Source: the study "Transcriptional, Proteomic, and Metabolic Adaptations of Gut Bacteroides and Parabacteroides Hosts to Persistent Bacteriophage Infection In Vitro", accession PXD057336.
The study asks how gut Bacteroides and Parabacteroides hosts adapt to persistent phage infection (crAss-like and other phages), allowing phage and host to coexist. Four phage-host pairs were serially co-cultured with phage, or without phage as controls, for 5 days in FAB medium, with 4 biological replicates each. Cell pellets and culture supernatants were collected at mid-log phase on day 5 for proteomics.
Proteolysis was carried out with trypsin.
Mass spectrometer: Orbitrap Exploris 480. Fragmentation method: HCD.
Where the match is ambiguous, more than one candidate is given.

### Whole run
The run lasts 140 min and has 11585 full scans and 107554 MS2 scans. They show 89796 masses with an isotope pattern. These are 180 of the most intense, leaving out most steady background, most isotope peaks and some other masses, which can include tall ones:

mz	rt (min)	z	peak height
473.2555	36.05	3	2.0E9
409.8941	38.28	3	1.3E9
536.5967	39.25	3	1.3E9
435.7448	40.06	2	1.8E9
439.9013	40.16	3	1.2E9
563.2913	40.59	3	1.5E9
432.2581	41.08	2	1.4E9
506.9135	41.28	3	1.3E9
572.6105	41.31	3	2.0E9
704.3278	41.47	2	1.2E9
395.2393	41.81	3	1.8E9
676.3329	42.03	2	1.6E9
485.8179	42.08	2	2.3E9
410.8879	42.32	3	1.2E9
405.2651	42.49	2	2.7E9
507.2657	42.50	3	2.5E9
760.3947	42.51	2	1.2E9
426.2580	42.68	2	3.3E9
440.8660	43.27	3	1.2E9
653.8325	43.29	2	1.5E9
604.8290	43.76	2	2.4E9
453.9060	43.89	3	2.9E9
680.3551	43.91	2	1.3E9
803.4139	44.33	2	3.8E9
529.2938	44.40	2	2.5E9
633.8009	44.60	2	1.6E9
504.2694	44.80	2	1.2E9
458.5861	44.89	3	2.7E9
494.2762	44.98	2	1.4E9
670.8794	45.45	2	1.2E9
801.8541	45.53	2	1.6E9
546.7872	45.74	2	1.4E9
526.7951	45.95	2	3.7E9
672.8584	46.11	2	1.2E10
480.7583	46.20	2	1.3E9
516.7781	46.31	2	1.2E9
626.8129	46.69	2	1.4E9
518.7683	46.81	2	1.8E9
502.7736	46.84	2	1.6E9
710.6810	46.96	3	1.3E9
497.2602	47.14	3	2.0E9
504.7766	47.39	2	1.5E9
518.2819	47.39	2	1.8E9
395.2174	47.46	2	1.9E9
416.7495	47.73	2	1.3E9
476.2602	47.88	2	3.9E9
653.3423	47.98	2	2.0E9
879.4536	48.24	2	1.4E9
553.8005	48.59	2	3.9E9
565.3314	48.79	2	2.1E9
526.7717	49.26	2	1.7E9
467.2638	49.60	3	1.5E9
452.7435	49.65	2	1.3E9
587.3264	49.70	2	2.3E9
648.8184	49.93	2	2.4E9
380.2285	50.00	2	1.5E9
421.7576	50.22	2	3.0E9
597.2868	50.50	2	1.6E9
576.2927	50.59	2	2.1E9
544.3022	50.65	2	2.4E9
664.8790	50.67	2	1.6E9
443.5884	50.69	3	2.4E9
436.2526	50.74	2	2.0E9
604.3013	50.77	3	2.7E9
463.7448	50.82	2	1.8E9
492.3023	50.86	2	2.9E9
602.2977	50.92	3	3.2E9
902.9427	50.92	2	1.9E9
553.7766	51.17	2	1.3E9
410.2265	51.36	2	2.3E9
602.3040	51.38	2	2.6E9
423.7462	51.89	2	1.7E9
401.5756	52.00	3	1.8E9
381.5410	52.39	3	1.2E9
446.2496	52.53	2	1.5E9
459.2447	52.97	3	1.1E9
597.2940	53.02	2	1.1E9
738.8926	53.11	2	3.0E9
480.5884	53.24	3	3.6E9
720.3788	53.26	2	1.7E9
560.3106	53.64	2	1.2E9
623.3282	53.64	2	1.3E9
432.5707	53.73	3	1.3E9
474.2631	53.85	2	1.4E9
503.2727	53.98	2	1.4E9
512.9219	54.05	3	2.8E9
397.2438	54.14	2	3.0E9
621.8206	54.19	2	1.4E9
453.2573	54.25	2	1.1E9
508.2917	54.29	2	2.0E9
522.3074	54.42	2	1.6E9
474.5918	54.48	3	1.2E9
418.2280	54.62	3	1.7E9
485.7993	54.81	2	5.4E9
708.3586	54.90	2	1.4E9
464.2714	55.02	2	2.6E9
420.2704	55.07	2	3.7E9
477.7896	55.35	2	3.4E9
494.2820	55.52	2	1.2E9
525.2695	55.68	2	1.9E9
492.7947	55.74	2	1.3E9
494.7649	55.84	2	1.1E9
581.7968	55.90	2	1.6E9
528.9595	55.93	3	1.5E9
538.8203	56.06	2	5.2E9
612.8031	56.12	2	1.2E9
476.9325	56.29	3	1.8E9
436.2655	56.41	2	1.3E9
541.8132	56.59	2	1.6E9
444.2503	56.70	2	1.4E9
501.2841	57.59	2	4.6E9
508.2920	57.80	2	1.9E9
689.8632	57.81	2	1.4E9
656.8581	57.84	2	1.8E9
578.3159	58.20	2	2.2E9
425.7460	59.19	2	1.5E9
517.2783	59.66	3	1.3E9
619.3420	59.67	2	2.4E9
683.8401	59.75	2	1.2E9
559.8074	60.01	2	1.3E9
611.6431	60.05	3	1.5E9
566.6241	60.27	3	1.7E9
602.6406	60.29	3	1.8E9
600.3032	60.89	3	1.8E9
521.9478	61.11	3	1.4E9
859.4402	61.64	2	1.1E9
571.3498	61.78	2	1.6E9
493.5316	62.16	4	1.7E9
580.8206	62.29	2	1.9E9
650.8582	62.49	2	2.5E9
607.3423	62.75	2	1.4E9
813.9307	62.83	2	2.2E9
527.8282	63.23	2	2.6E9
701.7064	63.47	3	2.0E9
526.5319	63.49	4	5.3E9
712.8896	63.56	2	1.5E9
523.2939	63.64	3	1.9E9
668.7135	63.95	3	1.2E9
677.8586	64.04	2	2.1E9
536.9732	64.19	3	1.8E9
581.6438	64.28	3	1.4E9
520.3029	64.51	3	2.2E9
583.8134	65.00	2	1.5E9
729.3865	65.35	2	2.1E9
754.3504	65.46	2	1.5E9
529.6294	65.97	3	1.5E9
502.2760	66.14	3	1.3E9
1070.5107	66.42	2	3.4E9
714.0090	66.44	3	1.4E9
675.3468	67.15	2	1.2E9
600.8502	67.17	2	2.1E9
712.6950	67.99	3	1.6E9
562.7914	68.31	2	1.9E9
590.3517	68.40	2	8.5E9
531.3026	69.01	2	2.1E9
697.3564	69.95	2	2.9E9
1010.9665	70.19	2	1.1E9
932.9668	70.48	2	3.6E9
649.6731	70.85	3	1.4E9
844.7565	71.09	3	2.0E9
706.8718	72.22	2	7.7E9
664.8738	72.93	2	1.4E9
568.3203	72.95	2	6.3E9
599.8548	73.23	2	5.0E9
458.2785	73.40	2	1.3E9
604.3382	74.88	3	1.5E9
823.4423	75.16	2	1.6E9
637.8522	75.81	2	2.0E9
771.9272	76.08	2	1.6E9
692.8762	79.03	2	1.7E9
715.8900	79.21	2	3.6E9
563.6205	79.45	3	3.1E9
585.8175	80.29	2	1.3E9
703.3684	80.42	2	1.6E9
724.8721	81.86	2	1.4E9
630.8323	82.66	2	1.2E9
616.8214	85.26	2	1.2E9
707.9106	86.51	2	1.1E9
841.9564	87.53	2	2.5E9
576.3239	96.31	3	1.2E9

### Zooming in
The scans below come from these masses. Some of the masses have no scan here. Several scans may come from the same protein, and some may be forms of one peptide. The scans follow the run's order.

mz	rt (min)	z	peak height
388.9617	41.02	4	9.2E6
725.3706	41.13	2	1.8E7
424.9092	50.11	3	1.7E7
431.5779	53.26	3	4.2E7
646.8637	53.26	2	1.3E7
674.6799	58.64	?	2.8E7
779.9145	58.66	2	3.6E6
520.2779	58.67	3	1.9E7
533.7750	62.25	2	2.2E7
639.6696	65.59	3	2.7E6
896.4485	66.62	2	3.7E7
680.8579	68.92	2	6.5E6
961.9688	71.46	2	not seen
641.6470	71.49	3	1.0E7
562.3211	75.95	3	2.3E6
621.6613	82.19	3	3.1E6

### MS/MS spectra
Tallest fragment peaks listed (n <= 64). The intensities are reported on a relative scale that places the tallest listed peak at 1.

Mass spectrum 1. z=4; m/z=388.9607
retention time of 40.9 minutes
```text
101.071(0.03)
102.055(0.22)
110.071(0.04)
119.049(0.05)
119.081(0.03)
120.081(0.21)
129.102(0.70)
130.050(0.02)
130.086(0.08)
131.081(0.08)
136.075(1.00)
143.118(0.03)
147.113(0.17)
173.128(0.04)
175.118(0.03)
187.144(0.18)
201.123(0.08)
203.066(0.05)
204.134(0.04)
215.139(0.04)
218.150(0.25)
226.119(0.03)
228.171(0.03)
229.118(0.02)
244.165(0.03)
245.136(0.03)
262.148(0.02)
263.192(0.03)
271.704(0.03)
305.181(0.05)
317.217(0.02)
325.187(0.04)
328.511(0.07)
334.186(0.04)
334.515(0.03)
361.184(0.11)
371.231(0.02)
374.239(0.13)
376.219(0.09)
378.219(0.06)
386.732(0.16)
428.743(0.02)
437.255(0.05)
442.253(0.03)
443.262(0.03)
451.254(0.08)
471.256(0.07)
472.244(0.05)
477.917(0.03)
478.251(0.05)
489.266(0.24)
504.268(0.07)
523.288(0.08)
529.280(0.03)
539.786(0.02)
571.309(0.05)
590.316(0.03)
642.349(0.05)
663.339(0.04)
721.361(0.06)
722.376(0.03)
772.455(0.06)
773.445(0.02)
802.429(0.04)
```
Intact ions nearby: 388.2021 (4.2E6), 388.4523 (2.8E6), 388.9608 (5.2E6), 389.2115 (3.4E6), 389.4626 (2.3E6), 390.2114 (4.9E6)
Candidate sequences: no peptide assigned

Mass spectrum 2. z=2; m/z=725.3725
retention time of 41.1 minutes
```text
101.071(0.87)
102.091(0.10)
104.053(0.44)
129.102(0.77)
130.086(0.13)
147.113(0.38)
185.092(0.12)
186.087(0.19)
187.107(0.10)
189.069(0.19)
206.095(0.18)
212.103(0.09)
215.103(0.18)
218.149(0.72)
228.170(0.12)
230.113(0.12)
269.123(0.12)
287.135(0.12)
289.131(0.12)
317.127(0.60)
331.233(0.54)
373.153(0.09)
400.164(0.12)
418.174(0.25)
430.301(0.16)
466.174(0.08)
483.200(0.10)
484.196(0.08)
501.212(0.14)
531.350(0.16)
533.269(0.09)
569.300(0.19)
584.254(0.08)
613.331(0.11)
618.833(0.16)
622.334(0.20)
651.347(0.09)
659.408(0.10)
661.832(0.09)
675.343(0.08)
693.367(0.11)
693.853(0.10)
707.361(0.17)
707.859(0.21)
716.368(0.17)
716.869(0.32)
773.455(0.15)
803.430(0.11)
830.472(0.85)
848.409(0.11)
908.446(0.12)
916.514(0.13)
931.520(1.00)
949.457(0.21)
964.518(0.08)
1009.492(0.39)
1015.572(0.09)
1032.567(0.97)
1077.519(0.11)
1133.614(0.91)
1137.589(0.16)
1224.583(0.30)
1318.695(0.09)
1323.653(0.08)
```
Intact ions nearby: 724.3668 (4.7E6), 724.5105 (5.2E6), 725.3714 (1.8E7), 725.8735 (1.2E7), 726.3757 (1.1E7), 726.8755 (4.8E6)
Candidate sequences: {"MGQTTTGNQTVIAK": 0.99}
Fragment matches: 101.071 = Imm-Q | 104.053 = Imm-M | 129.102 = y1-H2O | 130.086 = y1-NH3 | 147.113 = y1 | 186.087 = int. GQ | 189.069 = b2 | 212.103 = int. QT-H2O | 218.149 = y2 | 230.113 = int. QT | 269.123 = int. GQT-H2O | 287.135 = int. GQT | 289.131 = a3 | 317.127 = b3 | 331.233 = y3 | 400.164 = b4-H2O | 418.174 = b4 | 430.301 = y4 | 501.212 = b5-H2O | 531.350 = y5 | 622.334 = y12-H2O²⁺ | 659.408 = y6 | 716.368 = prec-H2O²⁺ | 773.455 = y7 | 830.472 = y8 | 931.520 = y9 | 1032.567 = y10 | 1133.614 = y11 | 1318.695 = y13

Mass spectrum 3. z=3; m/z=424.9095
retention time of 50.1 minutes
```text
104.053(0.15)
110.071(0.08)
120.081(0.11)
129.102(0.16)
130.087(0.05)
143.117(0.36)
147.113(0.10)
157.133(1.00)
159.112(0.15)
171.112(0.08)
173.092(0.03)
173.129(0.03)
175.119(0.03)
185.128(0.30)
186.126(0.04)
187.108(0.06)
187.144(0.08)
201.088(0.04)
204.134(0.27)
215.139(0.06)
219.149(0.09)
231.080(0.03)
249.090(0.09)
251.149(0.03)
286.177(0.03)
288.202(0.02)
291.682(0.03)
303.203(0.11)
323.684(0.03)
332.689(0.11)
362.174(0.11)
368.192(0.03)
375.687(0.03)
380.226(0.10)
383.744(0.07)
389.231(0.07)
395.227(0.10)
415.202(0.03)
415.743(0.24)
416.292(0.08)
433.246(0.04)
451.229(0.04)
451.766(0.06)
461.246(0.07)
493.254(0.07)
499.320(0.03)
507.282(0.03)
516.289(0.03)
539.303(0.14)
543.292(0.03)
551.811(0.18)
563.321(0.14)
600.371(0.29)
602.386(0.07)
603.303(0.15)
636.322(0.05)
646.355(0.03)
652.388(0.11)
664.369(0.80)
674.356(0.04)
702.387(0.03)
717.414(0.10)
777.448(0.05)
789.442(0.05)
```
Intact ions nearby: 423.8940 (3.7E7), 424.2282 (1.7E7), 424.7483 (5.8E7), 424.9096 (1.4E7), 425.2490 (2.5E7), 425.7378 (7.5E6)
Candidate sequences: {"GLAEIHIHNLR": 0.95}
Fragment matches: 110.071 = Imm-H | 143.117 = a2 | 171.112 = b2 | 175.119 = y1 | 288.202 = y2 | 395.227 = y6²⁺ | 451.766 = y7²⁺ | 507.282 = y8-H2O²⁺ | 516.289 = y8²⁺ | 539.303 = y4 | 543.292 = y9-NH3²⁺ | 551.811 = y9²⁺ | 652.388 = y5 | 789.442 = y6
Likely co-fragmented peptide: ALTM[Oxidation]LVGK/2 at m/z 424.75, with 147.113 = y1 | 185.128 = b2 | 204.134 = y2 | 286.177 = b3 | 303.203 = y3 | 563.321 = y5 | 664.369 = y6 | 702.387 = b7 | 777.448 = y7

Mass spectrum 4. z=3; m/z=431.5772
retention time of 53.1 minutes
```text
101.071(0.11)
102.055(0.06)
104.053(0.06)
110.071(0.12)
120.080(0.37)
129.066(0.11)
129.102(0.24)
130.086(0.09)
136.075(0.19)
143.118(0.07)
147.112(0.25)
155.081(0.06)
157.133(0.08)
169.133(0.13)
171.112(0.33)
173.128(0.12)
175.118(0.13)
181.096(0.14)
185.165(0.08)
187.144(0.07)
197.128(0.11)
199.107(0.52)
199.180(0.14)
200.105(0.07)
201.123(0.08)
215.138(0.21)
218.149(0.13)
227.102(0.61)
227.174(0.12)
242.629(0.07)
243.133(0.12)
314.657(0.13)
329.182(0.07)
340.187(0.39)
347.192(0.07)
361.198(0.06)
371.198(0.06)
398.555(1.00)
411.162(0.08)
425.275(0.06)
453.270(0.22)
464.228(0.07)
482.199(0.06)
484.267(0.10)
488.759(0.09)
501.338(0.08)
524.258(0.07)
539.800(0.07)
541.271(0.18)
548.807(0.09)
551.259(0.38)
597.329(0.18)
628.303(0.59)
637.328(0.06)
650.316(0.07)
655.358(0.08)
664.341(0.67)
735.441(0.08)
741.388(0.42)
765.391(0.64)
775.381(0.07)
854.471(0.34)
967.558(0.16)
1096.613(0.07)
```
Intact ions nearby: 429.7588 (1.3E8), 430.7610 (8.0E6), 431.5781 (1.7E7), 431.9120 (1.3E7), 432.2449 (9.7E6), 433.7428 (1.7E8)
Candidate sequences: {"VPEILLSGHEAK": 0.99}
Fragment matches: 102.055 = Imm-E | 110.071 = Imm-H | 129.102 = y1-H2O | 130.086 = y1-NH3 | 147.112 = y1 | 169.133 = a2 | 197.128 = b2 | 201.123 = y2-NH3 | 218.149 = y2 | 242.629 = y4²⁺ | 314.657 = y6²⁺ | 329.182 = y3-H2O | 340.187 = int. PEI | 347.192 = y3 | 371.198 = y7²⁺ | 398.555 = y11³⁺ | 411.162 = int. SGHE | 453.270 = int. PEIL | 539.800 = y10-H2O²⁺ | 541.271 = y5 | 548.807 = y10²⁺ | 597.329 = y11²⁺ | 628.303 = y6 | 741.388 = y7 | 854.471 = y8 | 967.558 = y9

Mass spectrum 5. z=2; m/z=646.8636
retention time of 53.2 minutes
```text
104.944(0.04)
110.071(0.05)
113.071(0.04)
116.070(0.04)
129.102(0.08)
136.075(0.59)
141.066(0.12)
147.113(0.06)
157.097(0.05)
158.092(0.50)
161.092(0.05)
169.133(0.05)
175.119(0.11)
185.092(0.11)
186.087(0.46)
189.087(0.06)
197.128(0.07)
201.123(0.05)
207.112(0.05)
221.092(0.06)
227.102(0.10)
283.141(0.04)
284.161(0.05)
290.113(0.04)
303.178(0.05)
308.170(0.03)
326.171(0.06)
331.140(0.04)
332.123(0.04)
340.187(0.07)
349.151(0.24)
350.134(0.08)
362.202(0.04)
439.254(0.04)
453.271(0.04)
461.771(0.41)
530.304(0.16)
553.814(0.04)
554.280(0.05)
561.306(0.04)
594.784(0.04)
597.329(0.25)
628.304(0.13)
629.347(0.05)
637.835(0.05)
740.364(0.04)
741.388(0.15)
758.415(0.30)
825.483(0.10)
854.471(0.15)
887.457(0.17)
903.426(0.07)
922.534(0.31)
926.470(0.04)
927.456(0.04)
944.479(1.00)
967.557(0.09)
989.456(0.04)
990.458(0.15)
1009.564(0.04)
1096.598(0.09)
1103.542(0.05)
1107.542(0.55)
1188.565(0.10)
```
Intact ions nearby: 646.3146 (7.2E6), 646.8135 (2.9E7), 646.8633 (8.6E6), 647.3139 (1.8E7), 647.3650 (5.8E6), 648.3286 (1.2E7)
The same neutral mass as scan 4, at another charge and at about the same time. Recurring here: that scan's b2, y1, y6, y7, y8, y9 and y11²⁺.
Candidate sequences: {"VPEILLSGHEAK": 0.90}
Fragment matches: 110.071 = Imm-H | 129.102 = y1-H2O | 147.113 = y1 | 169.133 = a2 | 197.128 = b2 | 201.123 = y2-NH3 | 326.171 = b3 | 439.254 = b4 | 597.329 = y11²⁺ | 628.304 = y6 | 741.388 = y7 | 854.471 = y8 | 967.557 = y9 | 1096.598 = y10
Likely co-fragmented peptide: NAYGEIDNLQR/2 at m/z 646.81, with 175.119 = y1 | 186.087 = b2 | 303.178 = y2 | 349.151 = b3 | 530.304 = y4 | 758.415 = y6 | 887.457 = y7 | 944.479 = y8 | 1107.542 = y9

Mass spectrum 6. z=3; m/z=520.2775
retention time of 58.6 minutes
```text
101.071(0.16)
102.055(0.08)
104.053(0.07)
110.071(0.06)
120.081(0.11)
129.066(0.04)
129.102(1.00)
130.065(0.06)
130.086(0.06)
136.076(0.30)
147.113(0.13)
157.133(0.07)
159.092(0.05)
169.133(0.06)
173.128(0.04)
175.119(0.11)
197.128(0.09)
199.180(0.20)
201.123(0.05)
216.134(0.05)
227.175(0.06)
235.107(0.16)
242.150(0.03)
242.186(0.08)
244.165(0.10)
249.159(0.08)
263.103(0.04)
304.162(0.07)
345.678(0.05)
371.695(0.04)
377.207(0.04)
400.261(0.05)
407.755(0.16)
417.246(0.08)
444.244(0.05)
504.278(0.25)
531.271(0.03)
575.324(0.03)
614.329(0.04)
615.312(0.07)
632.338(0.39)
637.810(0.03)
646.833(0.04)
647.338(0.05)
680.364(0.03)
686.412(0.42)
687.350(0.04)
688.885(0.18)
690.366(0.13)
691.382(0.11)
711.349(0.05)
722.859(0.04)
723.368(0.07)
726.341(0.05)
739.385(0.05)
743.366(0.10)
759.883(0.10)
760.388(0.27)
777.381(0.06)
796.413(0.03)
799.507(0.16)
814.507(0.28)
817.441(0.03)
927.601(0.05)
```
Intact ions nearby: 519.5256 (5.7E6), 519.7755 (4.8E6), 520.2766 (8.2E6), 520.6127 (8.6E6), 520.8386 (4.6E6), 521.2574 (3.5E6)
Candidate sequences: {"IKEWELQQSLER": 0.99}
Fragment matches: 101.071 = Imm-Q | 102.055 = Imm-E | 159.092 = Imm-W | 175.119 = y1 | 242.186 = b2 | 304.162 = y2 | 371.695 = y6-H2O²⁺ | 417.246 = y3 | 504.278 = y4 | 614.329 = y5-H2O | 615.312 = y5-NH3 | 632.338 = y5 | 723.368 = y11²⁺ | 743.366 = y6-NH3 | 760.388 = y6

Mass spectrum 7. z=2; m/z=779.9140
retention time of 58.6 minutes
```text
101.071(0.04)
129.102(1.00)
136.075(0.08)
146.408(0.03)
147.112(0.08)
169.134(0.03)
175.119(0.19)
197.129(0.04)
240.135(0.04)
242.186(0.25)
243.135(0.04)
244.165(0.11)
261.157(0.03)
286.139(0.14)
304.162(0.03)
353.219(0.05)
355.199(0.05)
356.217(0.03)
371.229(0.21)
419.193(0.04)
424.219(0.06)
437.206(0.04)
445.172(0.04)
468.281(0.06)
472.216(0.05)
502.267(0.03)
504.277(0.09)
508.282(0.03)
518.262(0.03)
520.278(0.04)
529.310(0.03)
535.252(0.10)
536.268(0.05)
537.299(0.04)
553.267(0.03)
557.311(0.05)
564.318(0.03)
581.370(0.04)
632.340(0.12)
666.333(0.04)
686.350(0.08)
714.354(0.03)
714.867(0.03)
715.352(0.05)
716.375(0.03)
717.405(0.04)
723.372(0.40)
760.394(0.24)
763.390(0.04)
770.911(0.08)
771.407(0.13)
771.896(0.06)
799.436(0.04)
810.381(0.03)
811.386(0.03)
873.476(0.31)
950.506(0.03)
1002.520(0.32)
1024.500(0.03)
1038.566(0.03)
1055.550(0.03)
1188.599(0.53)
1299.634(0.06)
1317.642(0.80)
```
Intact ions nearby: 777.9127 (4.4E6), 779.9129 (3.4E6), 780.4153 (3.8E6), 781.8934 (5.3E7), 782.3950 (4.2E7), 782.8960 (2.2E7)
The same neutral mass as scan 6, in a different charge state and at about the same time. The peaks in common include that scan's b2, y1, y2, y4, y5, y6 and y11²⁺.
Candidate sequences: {"IKEWELQQSLER": 0.99}
Fragment matches: 101.071 = Imm-Q | 175.119 = y1 | 242.186 = b2 | 243.135 = int. EL | 304.162 = y2 | 353.219 = b3-H2O | 371.229 = b3 | 445.172 = int. EWE | 504.277 = y4 | 529.310 = a4 | 557.311 = b4 | 632.340 = y5 | 686.350 = b5 | 723.372 = y11²⁺ | 760.394 = y6 | 770.911 = prec-H2O²⁺ | 771.407 = prec-NH3²⁺ | 799.436 = b6 | 873.476 = y7 | 1002.520 = y8 | 1055.550 = b8 | 1188.599 = y9 | 1299.634 = y10-H2O | 1317.642 = y10

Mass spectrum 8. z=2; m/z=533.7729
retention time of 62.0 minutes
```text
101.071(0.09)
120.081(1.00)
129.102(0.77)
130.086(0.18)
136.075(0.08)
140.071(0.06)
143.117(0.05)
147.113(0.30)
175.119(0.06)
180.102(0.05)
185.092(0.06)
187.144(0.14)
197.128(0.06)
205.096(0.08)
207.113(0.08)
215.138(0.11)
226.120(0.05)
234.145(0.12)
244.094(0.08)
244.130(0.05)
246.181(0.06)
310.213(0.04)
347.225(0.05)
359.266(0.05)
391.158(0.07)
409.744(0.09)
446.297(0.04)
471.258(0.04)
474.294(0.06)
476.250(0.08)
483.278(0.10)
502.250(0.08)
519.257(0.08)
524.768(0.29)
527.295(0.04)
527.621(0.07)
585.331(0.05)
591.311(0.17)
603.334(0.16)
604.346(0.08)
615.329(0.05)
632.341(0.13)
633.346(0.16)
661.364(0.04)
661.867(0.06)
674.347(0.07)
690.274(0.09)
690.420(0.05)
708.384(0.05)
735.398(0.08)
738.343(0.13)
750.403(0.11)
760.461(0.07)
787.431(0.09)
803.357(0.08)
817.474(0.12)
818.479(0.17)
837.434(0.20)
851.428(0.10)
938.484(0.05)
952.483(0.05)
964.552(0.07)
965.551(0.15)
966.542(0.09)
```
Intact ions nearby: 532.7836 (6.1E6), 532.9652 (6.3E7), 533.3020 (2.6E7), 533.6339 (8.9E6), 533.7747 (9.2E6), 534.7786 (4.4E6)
Candidate sequences: {"QTSFEDLVK": 0.99}
Fragment matches: 101.071 = a1 | 120.081 = Imm-F | 129.102 = y1-H2O | 130.086 = y1-NH3 | 147.113 = y1 | 246.181 = y2 | 359.266 = y3 | 474.294 = y4 | 524.768 = prec-H2O²⁺ | 603.334 = y5 | 690.274 = b6-H2O | 750.403 = y6 | 803.357 = b7-H2O | 837.434 = y7 | 938.484 = y8
Likely co-fragmented peptide: KFGEGIFGADKVLSK/3 at m/z 532.63, with 234.145 = y2 | 446.297 = y4 | 519.257 = b5 | 632.341 = b6 | 760.461 = y7 | 817.474 = y8 | 964.552 = y9

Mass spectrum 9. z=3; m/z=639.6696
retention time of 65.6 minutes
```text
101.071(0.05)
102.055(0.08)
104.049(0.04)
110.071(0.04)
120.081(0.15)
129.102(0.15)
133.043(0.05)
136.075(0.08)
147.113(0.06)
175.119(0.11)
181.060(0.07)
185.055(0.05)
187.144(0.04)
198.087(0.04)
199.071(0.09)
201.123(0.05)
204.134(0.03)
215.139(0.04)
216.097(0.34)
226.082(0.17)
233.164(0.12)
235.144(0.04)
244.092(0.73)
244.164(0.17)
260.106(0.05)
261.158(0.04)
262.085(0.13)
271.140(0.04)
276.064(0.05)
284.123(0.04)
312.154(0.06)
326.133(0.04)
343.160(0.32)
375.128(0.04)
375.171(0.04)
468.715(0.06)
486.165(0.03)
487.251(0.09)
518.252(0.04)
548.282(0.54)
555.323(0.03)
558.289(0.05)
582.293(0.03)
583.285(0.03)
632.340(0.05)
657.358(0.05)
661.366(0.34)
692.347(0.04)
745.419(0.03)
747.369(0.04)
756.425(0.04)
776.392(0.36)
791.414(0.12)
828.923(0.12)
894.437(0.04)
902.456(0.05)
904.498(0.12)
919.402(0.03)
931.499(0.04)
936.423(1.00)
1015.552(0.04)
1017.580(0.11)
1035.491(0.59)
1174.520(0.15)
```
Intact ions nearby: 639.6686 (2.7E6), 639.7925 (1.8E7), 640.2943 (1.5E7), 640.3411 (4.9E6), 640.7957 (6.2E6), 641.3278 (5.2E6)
Candidate sequences: {"LFGQEDTEKIVVAPADGK": 0.90}
Fragment matches: 101.071 = Imm-Q | 102.055 = Imm-E | 120.081 = Imm-F | 129.102 = y1-H2O | 147.113 = y1 | 204.134 = y2 | 233.164 = a2 | 261.158 = b2 | 487.251 = y5 | 558.289 = y6 | 657.358 = y7 | 756.425 = y8 | 791.414 = b15-NH3²⁺ | 828.923 = y16²⁺ | 902.456 = y17²⁺
Likely co-fragmented peptide: NEVC[Carbamidomethyl]DLPFER/2 at m/z 639.79, with 175.119 = y1 | 244.092 = b2 | 343.160 = b3 | 548.282 = y4 | 661.366 = y5 | 776.392 = y6 | 936.423 = y7 | 1035.491 = y8

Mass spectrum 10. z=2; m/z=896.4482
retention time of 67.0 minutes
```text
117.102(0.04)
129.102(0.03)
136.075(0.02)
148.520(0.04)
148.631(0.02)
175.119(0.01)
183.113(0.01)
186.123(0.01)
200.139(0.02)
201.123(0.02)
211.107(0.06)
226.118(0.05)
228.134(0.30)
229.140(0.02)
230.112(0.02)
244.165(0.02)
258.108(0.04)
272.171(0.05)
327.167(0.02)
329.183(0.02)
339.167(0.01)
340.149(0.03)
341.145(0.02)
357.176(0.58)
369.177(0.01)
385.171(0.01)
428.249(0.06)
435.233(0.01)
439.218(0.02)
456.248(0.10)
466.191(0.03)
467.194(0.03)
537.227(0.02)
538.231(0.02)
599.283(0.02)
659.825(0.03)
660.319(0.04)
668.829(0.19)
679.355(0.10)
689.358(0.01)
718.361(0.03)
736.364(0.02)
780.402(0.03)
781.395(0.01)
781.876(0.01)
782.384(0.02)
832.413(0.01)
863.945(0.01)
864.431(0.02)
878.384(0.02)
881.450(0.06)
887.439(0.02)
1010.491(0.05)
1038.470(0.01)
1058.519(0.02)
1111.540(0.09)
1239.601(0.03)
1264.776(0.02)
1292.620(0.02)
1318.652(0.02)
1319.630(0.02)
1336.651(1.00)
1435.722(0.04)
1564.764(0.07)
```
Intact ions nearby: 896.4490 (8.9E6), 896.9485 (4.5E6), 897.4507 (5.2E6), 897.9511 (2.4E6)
Candidate sequences: {"VQEVPQTETTPFYPR": 0.99}
Fragment matches: 136.075 = Imm-Y | 175.119 = y1 | 200.139 = a2 | 211.107 = b2-NH3 | 226.118 = int. PQ | 228.134 = b2 | 230.112 = int. QT | 258.108 = int. QE | 272.171 = y2 | 327.167 = int. PQT | 329.183 = a3 | 339.167 = b3-H2O | 340.149 = b3-NH3 | 357.176 = b3 | 428.249 = a4 | 435.233 = y3 | 439.218 = b4-NH3 | 456.248 = b4 | 659.825 = y11-H2O²⁺ | 660.319 = y11-NH3²⁺ | 668.829 = y11²⁺ | 679.355 = y5 | 718.361 = y12²⁺ | 780.402 = y6 | 864.431 = y7-NH3 | 881.450 = y7 | 887.439 = prec-H2O²⁺ | 1010.491 = y8 | 1111.540 = y9 | 1239.601 = y10 | 1318.652 = y11-H2O | 1319.630 = y11-NH3 | 1336.651 = y11 | 1435.722 = y12 | 1564.764 = y13

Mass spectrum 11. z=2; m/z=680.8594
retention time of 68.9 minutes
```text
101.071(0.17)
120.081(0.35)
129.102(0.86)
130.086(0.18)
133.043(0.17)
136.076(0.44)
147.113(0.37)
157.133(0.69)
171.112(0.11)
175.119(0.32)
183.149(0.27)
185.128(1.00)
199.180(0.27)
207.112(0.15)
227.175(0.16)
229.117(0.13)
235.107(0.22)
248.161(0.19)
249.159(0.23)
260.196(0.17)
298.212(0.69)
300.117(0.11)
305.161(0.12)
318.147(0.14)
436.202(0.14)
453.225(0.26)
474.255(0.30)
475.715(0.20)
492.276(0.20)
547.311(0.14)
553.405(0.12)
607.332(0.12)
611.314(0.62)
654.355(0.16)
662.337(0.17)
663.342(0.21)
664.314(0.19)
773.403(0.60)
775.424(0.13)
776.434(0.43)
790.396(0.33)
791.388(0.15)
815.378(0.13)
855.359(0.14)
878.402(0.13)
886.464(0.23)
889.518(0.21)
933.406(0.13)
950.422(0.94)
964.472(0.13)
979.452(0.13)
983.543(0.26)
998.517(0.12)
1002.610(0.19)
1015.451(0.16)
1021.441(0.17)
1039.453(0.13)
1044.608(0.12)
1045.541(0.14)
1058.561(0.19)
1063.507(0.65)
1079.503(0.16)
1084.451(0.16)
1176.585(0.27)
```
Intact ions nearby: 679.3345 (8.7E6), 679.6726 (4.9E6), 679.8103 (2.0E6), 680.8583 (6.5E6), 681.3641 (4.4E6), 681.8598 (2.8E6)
Candidate sequences: {"ALLLC[Carbamidomethyl]QDADTLK": 0.99}
Fragment matches: 101.071 = Imm-Q | 129.102 = y1-H2O | 130.086 = y1-NH3 | 133.043 = Imm-C(cam) | 147.113 = y1 | 157.133 = a2 | 185.128 = b2 | 260.196 = y2 | 298.212 = b3 | 475.715 = y8²⁺ | 547.311 = y5 | 662.337 = y6 | 790.396 = y7 | 933.406 = y8-NH3 | 950.422 = y8 | 1063.507 = y9 | 1176.585 = y10

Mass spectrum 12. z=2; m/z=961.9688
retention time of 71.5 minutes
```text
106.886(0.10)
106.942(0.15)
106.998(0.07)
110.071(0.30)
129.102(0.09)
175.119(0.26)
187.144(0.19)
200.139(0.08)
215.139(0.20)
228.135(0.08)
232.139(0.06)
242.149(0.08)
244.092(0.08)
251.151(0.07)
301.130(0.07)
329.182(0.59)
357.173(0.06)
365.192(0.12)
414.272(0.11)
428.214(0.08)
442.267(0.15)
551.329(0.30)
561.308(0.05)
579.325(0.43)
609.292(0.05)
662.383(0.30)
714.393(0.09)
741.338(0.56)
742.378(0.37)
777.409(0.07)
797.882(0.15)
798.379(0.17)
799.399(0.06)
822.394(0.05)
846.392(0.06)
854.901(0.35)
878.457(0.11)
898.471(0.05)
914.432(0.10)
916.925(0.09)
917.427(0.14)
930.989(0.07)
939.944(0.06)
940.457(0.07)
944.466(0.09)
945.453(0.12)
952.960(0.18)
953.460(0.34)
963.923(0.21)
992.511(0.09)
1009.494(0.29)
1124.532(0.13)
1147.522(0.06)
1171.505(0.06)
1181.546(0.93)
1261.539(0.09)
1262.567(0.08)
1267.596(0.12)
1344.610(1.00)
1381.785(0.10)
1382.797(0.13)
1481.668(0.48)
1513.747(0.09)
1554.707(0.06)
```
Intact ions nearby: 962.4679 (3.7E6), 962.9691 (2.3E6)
Candidate sequences: {"TINLHYGDMTDSSSLIR": 0.99}
Fragment matches: 110.071 = Imm-H | 175.119 = y1 | 187.144 = a2 | 200.139 = int. IN-CO | 215.139 = b2 | 228.135 = int. IN | 251.151 = int. LH | 301.130 = int. HY | 329.182 = b3 | 365.192 = int. NLH | 414.272 = a4 | 442.267 = b4 | 551.329 = a5 | 579.325 = b5 | 662.383 = y6 | 741.338 = y13²⁺ | 777.409 = y7 | 797.882 = y14²⁺ | 798.379 = y14²⁺ M+1 | 846.392 = y15-NH3²⁺ | 854.901 = y15²⁺ | 878.457 = y8 | 914.432 = b8 | 952.960 = prec-H2O²⁺ | 953.460 = prec-NH3²⁺ | 1009.494 = y9 | 1124.532 = y10 | 1181.546 = y11 | 1344.610 = y12 | 1481.668 = y13

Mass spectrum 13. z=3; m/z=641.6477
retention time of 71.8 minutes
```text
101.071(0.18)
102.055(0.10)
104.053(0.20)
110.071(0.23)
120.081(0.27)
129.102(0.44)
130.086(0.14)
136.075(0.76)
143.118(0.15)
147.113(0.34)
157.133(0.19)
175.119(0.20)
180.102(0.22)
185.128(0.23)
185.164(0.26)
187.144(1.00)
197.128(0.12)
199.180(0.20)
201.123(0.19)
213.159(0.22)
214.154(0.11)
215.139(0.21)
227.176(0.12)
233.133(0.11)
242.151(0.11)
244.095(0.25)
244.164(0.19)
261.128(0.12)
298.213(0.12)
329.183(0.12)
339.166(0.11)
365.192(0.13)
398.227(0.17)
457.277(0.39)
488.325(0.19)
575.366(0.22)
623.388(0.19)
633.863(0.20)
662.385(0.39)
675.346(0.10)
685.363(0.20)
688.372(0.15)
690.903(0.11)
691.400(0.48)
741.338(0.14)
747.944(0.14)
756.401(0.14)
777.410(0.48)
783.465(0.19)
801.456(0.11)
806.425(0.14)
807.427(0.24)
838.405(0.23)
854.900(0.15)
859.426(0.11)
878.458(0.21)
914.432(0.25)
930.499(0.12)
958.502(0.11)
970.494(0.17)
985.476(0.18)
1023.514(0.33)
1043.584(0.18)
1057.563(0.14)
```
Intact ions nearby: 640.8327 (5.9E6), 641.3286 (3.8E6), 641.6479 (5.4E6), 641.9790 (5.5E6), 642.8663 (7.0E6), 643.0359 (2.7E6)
Same neutral mass as scan 12, in a different charge state and at about the same time. Recurring here: that scan's b3, b8, y1, y6, y7, y8, y13²⁺ and y15²⁺.
Candidate sequences: {"TINLHYGDMTDSSSLIR": 0.99}
Fragment matches: 104.053 = Imm-M | 110.071 = Imm-H | 136.075 = Imm-Y | 175.119 = y1 | 187.144 = a2 | 197.128 = b2-H2O | 215.139 = b2 | 329.183 = b3 | 365.192 = int. NLH | 488.325 = y4 | 662.385 = y6 | 741.338 = y13²⁺ | 777.410 = y7 | 854.900 = y15²⁺ | 878.458 = y8 | 914.432 = b8

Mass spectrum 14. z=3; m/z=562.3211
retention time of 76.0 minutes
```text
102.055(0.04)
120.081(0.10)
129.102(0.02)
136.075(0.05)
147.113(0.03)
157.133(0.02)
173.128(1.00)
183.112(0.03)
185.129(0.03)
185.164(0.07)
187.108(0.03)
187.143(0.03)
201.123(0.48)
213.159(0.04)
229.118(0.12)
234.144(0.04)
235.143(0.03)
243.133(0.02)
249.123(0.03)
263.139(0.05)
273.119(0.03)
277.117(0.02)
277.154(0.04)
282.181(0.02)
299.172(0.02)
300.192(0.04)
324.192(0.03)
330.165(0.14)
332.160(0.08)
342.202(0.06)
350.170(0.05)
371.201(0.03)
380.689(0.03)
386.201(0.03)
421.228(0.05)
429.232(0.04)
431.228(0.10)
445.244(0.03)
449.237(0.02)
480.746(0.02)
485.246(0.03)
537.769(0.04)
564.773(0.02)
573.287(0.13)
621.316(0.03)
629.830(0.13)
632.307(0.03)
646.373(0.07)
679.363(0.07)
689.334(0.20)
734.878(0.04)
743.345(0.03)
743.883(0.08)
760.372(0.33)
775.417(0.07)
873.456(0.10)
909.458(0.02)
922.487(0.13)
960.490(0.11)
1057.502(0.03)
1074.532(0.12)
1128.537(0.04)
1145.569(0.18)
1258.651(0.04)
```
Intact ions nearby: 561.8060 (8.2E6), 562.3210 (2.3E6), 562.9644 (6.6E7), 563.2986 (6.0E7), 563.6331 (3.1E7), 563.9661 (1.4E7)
Candidate sequences: {"ISITAIDGNDGALAILK": 0.55}
Fragment matches: 129.102 = y1-H2O | 147.113 = y1 | 173.128 = a2 | 183.112 = b2-H2O | 187.143 = y3²⁺ | 201.123 = b2 | 1057.502 = b11 | 1128.537 = b12
Likely co-fragmented peptide: SLEVIANSLAGFNHSK/3 at m/z 562.96, with 234.144 = y2 | 330.165 = b3 | 371.201 = y3 | 429.232 = b4 | 485.246 = y4 | 689.334 = y6 | 760.372 = y7 | 873.456 = y8 | 960.490 = y9 | 1074.532 = y10 | 1145.569 = y11 | 1258.651 = y12

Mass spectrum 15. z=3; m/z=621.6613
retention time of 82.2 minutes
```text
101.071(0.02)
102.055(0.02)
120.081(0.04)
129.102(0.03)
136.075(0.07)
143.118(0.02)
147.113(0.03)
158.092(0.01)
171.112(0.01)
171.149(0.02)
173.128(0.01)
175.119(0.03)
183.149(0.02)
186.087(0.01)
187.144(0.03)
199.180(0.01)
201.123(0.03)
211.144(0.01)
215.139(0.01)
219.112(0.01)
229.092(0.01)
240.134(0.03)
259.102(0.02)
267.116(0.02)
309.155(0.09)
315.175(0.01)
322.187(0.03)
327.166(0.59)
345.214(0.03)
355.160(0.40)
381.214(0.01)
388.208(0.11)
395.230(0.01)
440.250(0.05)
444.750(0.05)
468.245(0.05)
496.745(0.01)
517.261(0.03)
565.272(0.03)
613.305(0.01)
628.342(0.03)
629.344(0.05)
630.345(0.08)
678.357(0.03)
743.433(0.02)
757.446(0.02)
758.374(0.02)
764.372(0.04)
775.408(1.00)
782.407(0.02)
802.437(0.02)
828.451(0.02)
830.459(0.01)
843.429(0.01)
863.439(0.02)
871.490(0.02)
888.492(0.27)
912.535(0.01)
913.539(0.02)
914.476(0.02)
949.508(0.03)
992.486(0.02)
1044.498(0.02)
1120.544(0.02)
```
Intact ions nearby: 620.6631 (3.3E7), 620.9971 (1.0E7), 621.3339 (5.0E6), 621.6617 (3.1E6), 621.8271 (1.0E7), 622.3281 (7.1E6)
Candidate sequences: {"YFRPAEVEQLLGDPTK": 0.90}
Fragment matches: 101.071 = Imm-Q | 102.055 = Imm-E | 120.081 = Imm-F | 129.102 = y1-H2O | 136.075 = Imm-Y | 147.113 = y1 | 345.214 = y3 | 496.745 = b8²⁺ | 517.261 = y5 | 630.345 = y6 | 743.433 = y7 | 764.372 = b6 | 863.439 = b7 | 871.490 = y8 | 992.486 = b8 | 1120.544 = b9

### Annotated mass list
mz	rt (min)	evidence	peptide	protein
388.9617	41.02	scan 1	no label	-
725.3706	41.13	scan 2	MGQTTTGNQTVIAK	psd
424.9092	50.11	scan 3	GLAEIHIHNLR	trmD
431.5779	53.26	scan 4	VPEILLSGHEAK	trmD
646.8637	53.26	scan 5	VPEILLSGHEAK	trmD
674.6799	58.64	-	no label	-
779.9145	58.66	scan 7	IKEWELQQSLER	trmD
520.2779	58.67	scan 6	IKEWELQQSLER	trmD
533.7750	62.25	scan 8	QTSFEDLVK	GDP-mannose 4,6-dehydratase (A0A6N2RN04)
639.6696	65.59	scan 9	LFGQEDTEKIVVAPADGK	psd
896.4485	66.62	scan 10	VQEVPQTETTPFYPR	GDP-mannose 4,6-dehydratase (A0A6N2RN04)
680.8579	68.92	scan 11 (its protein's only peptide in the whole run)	ALLLC[Carbamidomethyl]QDADTLK	Iron-only hydrogenase maturation rSAM protein HydE (A0A139LR64) (rests on one peptide)
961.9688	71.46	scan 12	TINLHYGDMTDSSSLIR	GDP-mannose 4,6-dehydratase (A0A6N2RN04)
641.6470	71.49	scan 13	TINLHYGDMTDSSSLIR	GDP-mannose 4,6-dehydratase (A0A6N2RN04)
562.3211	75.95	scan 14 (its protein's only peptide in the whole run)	ISITAIDGNDGALAILK (uncertain)	Methyltransferase domain-containing protein (A0A6I0P152), if the peptide is right (rests on one peptide)
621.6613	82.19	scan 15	YFRPAEVEQLLGDPTK	GDP-mannose 4,6-dehydratase (A0A6N2RN04)

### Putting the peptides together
- Scans 2 and 9: 2 peptides of Phosphatidylserine decarboxylase proenzyme (psd, A0A6N2VDZ3, Bacteroides intestinalis). These scans cover residues 68-85 and 214-227 of its 229 residues.
- Scans 3, 4, 5, 6 and 7: 3 peptides of tRNA (guanine-N(1)-)-methyltransferase (trmD, A0A412PE61, Bacteroides intestinalis). These scans cover residues 29-39 and 191-214 of its 226 residues.
- Scans 8, 10, 12, 13 and 15: 4 peptides of GDP-mannose 4,6-dehydratase (gmd_1, A0A6N2RN04, Bacteroides intestinalis). These scans cover residues 60-76, 143-157, 304-319 and 330-338 of its 358 residues.